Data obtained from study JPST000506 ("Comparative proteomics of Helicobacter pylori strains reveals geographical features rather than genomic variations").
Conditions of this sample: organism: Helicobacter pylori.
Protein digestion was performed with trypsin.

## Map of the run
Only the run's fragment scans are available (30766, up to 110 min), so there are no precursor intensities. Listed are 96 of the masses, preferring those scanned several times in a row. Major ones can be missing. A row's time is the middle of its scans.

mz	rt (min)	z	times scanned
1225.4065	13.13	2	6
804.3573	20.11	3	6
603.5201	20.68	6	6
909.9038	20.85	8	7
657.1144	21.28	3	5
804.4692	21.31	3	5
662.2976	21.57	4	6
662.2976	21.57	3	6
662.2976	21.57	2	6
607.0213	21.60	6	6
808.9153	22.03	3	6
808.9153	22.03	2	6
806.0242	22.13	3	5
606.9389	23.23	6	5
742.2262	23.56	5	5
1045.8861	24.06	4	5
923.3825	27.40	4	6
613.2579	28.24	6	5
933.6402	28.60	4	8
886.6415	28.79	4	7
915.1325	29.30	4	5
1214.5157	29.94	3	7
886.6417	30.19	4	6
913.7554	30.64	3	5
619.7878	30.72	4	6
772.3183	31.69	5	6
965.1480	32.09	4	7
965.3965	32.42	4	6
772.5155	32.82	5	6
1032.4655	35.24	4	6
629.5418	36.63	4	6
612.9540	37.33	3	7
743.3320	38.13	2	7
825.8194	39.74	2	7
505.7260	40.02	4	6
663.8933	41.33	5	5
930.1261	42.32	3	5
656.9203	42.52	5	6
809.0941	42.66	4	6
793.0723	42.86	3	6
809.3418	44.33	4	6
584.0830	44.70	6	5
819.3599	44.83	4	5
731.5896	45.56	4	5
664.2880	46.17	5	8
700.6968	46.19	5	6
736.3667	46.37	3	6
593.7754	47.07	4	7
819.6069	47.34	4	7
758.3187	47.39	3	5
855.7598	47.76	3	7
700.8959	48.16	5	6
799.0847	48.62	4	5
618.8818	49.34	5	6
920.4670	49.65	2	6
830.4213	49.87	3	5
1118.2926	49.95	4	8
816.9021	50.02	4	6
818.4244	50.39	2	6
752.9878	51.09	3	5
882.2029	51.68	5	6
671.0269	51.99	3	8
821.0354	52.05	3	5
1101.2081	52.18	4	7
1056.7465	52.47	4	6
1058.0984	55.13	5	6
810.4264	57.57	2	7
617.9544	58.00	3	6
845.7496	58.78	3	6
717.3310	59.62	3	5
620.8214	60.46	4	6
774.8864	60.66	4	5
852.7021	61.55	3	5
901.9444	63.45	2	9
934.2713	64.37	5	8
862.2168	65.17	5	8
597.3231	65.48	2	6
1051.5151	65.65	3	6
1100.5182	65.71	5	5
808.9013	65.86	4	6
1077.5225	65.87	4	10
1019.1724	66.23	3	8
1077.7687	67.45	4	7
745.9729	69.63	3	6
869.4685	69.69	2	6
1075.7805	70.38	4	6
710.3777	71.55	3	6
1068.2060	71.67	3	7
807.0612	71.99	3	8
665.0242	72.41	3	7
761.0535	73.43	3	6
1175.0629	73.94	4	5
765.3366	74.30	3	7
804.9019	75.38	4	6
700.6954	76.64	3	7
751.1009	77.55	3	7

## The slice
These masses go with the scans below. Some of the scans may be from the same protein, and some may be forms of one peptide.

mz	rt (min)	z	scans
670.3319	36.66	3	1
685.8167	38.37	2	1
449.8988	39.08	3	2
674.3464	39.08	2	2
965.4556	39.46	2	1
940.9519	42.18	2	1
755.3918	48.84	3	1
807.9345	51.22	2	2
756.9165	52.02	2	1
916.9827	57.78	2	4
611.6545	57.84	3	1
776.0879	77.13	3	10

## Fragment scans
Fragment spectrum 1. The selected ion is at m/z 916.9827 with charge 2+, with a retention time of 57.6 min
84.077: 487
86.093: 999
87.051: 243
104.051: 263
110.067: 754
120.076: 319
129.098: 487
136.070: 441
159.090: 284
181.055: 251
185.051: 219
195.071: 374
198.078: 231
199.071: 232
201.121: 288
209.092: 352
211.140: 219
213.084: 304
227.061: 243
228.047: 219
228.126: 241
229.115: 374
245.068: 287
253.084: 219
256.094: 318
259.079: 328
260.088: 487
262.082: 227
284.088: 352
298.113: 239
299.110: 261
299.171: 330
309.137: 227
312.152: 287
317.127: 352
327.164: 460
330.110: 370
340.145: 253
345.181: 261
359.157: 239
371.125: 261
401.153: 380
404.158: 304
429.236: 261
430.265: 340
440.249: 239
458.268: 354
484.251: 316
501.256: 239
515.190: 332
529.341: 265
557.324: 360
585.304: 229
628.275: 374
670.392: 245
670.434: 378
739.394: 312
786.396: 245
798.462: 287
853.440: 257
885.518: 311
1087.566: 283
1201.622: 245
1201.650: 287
Peak identities: imm L/I = 86.093, imm M = 104.051, y2-NH3 = 245.068, int(ANI) = 299.171, int(MAN) = 317.127, b3-H2O = 327.164, b3 = 345.181, int(SMAN) = 404.158, int(TDIV) = 429.236, a4 = 430.265, b4-H2O = 440.249, b4 = 458.268, a5 = 529.341, b5 = 557.324, b6 = 670.434, b15++ = 786.396, b7 = 798.462, b8 = 885.518, b10 = 1087.566, b11 = 1201.622
Sequence: KTDIVIQSMANILSGNE, high, 99%

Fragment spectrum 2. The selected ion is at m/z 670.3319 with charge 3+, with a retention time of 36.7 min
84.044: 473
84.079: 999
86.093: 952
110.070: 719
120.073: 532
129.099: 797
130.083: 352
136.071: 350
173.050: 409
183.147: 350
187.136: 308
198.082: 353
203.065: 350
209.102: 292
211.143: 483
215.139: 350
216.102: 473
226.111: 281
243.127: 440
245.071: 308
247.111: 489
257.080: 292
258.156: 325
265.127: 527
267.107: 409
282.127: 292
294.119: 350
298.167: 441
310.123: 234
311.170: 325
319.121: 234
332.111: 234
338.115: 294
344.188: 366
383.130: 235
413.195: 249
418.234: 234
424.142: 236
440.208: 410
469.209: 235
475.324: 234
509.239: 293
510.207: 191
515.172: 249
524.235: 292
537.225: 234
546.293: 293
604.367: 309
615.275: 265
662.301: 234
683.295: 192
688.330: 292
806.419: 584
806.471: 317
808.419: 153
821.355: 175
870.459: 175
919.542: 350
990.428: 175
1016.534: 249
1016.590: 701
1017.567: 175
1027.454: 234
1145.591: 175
Peak identities: imm E-H2O = 84.044, imm K-NH3 = 84.079, y1-H2O = 129.099, y1-NH3 = 130.083, b2 = 173.050, a3 = 216.102, y4 = 475.324, y5 = 604.367, b7-H2O = 683.295, y7 = 806.419, y8 = 919.542, y9 = 1016.590, y10 = 1145.591
Sequence: DGANTLEYEPLSDESLKK, fairly high, 90%

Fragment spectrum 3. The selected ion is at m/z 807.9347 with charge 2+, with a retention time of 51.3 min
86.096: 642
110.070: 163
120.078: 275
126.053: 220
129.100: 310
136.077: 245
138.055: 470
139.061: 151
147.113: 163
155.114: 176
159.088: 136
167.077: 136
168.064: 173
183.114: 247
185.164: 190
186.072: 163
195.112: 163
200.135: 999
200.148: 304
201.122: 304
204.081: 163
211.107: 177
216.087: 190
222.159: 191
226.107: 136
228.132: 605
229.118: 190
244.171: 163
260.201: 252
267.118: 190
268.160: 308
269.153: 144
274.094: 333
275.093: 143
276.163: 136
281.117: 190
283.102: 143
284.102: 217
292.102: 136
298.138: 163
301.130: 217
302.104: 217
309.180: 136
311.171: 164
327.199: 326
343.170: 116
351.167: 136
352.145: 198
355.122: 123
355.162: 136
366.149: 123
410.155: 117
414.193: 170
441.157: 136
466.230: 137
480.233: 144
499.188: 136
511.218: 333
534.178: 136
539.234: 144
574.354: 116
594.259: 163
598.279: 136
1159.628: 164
Peak identities: imm L/I = 86.096, y1-H2O = 129.100, y1 = 147.113, a2 = 200.135, b2-NH3 = 211.107, b2 = 228.132, y2 = 260.201, b3-H2O = 309.180, b3 = 327.199, int(EGNL) = 414.193, y5 = 574.354, y10 = 1159.628
Sequence: NLVEGNLDWNTVLK, fairly high, 90%

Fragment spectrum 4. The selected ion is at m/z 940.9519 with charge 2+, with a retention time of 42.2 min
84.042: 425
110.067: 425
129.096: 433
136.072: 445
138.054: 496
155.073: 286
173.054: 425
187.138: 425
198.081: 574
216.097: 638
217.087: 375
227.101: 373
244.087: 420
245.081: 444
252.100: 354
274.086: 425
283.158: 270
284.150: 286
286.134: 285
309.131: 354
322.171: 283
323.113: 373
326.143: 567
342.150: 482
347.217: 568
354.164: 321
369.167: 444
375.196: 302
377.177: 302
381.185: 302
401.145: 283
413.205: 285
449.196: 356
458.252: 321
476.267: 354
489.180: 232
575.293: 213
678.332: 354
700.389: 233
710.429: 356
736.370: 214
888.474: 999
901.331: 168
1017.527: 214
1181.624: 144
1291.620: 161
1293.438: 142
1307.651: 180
Compared with scan 2, the neutral mass is about 128.08 Da lighter. Recurring here: that scan's b2. Shifted by that mass: that scan's y7 to 678.332 (y6 here), y10 to 1017.527 (y9 here).
Peak identities: imm E-H2O = 84.042, imm Y = 136.072, b2 = 173.054, a3 = 216.097, b3 = 244.087, y3 = 347.217, int(PLSD) = 413.205, y4-H2O = 458.252, y4 = 476.267, y6 = 678.332, y8 = 888.474, y9 = 1017.527, y11-H2O = 1291.620
Sequence: DGANTLEYEPLSDESLK, fairly high, 90%

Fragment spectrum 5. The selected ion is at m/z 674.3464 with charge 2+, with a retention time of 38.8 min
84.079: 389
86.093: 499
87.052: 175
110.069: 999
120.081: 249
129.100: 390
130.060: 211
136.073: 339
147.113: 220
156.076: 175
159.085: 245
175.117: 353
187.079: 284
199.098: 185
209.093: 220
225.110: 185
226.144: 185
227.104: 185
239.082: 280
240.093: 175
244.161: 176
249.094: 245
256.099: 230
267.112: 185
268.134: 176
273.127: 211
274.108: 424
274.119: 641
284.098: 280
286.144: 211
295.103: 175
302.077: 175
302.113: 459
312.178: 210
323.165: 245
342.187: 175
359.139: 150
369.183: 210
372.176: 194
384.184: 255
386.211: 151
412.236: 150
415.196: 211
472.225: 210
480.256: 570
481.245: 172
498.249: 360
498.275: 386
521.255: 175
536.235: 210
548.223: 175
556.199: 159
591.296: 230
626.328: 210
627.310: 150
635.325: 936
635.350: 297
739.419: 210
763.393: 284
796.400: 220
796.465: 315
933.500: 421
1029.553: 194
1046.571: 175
Peak identities: imm L/I = 86.093, imm H = 110.069, y1 = 156.076, a2 = 274.119, b2-H2O = 284.098, b2 = 302.113, y2 = 312.178, b3 = 415.196, b4 = 472.225, int(PPER) = 480.256, y4-NH3 = 521.255, y5 = 635.325, y6 = 763.393, y8 = 933.500, y9-NH3 = 1029.553, y9 = 1046.571
Sequence: DWLGIQPPERH, high, 99%

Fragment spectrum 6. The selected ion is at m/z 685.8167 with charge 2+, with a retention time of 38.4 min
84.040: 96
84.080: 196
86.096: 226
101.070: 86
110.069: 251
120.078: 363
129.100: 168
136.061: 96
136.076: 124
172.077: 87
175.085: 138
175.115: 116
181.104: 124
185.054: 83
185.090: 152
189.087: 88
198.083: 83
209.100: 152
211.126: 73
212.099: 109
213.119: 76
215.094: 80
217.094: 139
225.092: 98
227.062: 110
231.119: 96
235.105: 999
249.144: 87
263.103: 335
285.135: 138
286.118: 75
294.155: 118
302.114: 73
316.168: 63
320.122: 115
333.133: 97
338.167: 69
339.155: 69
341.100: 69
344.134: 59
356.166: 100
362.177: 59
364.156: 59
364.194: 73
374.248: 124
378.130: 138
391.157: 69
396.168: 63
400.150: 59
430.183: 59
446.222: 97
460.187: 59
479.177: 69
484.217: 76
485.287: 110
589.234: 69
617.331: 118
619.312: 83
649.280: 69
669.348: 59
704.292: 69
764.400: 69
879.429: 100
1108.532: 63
Peak identities: imm K-NH3 = 84.080, imm L/I = 86.096, imm Q = 101.070, imm F = 120.078, y1-H2O = 129.100, a2 = 235.105, b2 = 263.103, b3-H2O = 302.114, b3 = 320.122, int(TDF) = 364.156, y3 = 374.248, int(DFD) = 378.130, b4 = 391.157, int(TDFD) = 479.177, y4-NH3 = 485.287, b6-H2O = 589.234, y5 = 617.331, y11-H2O++ = 619.312, y6 = 764.400, y7 = 879.429, y10 = 1108.532
Sequence: DFGATDFDQNIK, high, 99%

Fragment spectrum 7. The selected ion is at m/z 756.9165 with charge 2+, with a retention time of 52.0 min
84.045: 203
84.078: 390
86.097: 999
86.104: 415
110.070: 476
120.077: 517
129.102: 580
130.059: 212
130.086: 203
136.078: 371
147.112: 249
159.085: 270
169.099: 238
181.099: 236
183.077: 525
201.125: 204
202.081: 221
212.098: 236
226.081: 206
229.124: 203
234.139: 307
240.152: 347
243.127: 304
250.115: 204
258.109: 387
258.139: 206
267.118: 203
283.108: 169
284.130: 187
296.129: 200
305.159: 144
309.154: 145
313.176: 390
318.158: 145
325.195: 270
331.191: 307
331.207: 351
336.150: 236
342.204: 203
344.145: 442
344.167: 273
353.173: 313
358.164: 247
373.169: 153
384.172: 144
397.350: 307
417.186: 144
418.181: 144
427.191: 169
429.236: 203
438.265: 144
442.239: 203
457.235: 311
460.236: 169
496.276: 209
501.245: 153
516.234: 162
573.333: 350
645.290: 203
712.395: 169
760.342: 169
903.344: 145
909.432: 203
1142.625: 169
Peak identities: imm E-H2O = 84.045, imm K-NH3 = 84.078, imm L/I = 86.097, y1-H2O = 129.102, y1-NH3 = 130.086, y1 = 147.112, b2-H2O = 183.077, y2 = 234.139, b3 = 258.109, y3-H2O = 313.176, y3 = 331.191, int(LID) = 342.204, int(IDD) = 344.145, b4-H2O = 353.173, y4-H2O = 442.239, y4 = 460.236, y5 = 573.333, y10 = 1142.625
Sequence: EAGLIDDIILEPSK, high, 99%

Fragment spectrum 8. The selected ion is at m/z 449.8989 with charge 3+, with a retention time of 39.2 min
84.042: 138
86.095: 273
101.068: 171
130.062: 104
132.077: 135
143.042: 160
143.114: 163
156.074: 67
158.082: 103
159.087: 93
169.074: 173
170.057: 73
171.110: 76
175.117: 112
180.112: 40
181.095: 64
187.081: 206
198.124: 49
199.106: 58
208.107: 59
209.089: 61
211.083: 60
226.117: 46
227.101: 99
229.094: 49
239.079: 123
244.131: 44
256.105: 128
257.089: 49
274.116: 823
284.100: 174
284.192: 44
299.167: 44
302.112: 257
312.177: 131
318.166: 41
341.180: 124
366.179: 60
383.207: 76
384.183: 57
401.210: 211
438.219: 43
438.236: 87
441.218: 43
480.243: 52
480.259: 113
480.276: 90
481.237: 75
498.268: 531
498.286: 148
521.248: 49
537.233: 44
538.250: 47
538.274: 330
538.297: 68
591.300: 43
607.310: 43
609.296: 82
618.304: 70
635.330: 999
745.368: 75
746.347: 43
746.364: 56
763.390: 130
The same neutral mass as scan 5, at another charge and at about the same time. Shared peaks include scan 5's b2, y1, y2, y5 and y6.
Peak identities: imm E-H2O = 84.042, imm L/I = 86.095, imm Q = 101.068, int(LG-CO) = 143.114, y1 = 156.074, int(LG) = 171.110, int(QP-CO) = 198.124, int(PE-CO) = 199.106, int(PE-H2O) = 209.089, int(QP) = 226.117, int(PE) = 227.101, a2 = 274.116, b2-H2O = 284.100, int(LGI) = 284.192, int(GIQ) = 299.167, b2 = 302.112, y2 = 312.177, y5++ = 318.166, int(PER) = 383.207, y3 = 441.218, int(PPER) = 480.259, y4-NH3 = 521.248, y4 = 538.274, y5-NH3 = 618.304, y5 = 635.330, y6-H2O = 745.368, y6-NH3 = 746.364, y6 = 763.390
Sequence: DWLGIQPPERH, high, 99%

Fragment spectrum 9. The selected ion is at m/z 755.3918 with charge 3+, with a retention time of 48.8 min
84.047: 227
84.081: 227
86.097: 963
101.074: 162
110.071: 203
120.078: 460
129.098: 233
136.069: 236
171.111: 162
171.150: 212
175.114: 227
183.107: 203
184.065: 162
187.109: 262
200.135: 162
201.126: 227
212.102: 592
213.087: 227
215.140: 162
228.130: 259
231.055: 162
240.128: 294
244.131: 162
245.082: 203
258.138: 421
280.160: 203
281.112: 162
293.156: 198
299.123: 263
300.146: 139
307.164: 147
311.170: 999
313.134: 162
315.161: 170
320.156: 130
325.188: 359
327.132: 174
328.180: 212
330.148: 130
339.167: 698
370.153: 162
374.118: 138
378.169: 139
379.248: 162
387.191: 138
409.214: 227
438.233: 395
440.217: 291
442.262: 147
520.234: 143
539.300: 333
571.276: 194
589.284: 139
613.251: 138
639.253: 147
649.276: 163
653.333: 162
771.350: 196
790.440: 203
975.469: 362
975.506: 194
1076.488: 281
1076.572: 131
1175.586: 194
Peak identities: a1 = 84.047, imm K-NH3 = 84.081, imm L/I = 86.097, imm Q = 101.074, y2-H2O = 258.138, a4 = 311.170, int(PNL) = 325.188, int(DPN) = 327.132, b4 = 339.167, int(EDE) = 374.118, y3-H2O = 387.191, b5 = 438.233, int(IDPN) = 440.217, y4 = 520.234, int(PTKED) = 571.276, y5 = 649.276, y8 = 975.469, y9 = 1076.488, y10 = 1175.586
Sequence: [Gln->pyro-Glu]-QGGIVVIDPNLVTPTKEDEEK, fairly high, 90%

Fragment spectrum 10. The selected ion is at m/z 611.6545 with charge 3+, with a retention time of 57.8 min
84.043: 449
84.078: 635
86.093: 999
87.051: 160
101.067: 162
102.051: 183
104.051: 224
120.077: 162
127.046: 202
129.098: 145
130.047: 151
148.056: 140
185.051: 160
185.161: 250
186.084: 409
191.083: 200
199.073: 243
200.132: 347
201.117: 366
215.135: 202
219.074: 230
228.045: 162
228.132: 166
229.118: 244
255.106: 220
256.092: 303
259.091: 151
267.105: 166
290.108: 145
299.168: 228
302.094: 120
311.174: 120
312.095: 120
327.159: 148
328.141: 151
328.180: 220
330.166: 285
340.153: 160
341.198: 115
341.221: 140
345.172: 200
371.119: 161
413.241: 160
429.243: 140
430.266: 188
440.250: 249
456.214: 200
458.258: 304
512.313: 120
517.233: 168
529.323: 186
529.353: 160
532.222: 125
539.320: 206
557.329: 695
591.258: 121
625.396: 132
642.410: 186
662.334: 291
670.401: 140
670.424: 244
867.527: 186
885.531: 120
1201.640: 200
Same neutral mass as scan 1, at another charge and at about the same time. The peaks in common include scan 1's b3, b4, b5, b6, b8 and b11.
Peak identities: imm E-H2O = 84.043, imm K-NH3 = 84.078, imm M = 104.051, y1-H2O = 130.047, y1 = 148.056, int(ANI) = 299.168, y3-NH3 = 302.094, b3-H2O = 327.159, b3-NH3 = 328.141, int(TDI) = 330.166, int(VIQ) = 341.221, b3 = 345.172, a4 = 430.266, b4-H2O = 440.250, b4 = 458.258, b5-H2O = 539.320, b5 = 557.329, a6 = 642.410, b6 = 670.424, b8-H2O = 867.527, b8 = 885.531, b11 = 1201.640
Sequence: KTDIVIQSMANILSGNE, fairly high, 90%

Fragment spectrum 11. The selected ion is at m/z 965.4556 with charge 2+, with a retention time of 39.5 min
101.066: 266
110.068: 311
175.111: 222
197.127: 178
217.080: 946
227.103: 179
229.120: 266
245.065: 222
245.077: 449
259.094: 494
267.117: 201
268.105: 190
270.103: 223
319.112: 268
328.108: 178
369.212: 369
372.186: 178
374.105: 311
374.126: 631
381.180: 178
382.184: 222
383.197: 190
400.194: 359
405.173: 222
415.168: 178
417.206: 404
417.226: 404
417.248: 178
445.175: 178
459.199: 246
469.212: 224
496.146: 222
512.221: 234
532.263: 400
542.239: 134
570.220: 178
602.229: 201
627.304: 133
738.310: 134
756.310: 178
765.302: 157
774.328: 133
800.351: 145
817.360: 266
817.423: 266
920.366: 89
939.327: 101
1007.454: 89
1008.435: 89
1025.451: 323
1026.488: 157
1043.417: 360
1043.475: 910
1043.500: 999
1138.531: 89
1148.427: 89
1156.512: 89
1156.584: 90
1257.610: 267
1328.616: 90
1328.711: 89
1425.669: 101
Peak identities: a2 = 217.080, b2 = 245.077, b3 = 374.126, y3-NH3 = 400.194, y3 = 417.226, y4 = 532.263, b5 = 602.229, b7-H2O = 756.310, b7 = 774.328, y7-NH3 = 800.351, y7 = 817.360, y9-H2O = 1025.451, y9-NH3 = 1026.488, y9 = 1043.475, y10-H2O = 1138.531, y10 = 1156.584, y11 = 1257.610, y12 = 1328.616, y13-H2O = 1425.669
Sequence: DEEIDATIPEGIDDQNR, fairly high, 90%

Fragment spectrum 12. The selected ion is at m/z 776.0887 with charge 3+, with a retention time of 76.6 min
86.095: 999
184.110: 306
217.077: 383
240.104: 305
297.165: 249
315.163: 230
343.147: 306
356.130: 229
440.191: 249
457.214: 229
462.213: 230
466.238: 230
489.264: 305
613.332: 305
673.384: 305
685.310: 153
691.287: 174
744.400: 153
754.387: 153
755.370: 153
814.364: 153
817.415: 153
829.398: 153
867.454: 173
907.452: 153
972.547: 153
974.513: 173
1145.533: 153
Peak identities: none made
Sequence: no reliable match

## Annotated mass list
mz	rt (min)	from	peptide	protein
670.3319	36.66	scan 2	DGANTLEYEPLSDESLKK	Flagellar M-ring protein (A0A518YFZ4)
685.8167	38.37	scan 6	DFGATDFDQNIK	Flagellar M-ring protein (A0A518YFZ4)
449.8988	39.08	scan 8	DWLGIQPPERH	a variant or close relative of acxC
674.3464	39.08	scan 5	DWLGIQPPERH	a variant or close relative of acxC
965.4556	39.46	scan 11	DEEIDATIPEGIDDQNR	dnaJ
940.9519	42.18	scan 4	DGANTLEYEPLSDESLK	Flagellar M-ring protein (A0A518YFZ4)
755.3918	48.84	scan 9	[Gln->pyro-Glu]-QGGIVVIDPNLVTPTKEDEEK	oorC
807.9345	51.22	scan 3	NLVEGNLDWNTVLK	acxC
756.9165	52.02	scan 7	EAGLIDDIILEPSK	accA
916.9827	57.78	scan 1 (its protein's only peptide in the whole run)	KTDIVIQSMANILSGNE	DUF2018 family protein (A0A1Q9JB95) (rests on one peptide)
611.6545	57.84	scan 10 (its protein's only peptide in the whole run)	KTDIVIQSMANILSGNE	DUF2018 family protein (A0A1Q9JB95) (rests on one peptide)
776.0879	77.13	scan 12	unknown	-

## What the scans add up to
- Scans 2, 4 and 6: 3 peptides of Flagellar M-ring protein (CV728_05635, A0A518YFZ4). These scans cover residues 122-133 and 380-397 of its 567 residues.
- Scans 3, 5 and 8: 2 peptides of Acetone carboxylase gamma subunit (acxC, A0AAD1G3V5) or of its close relatives.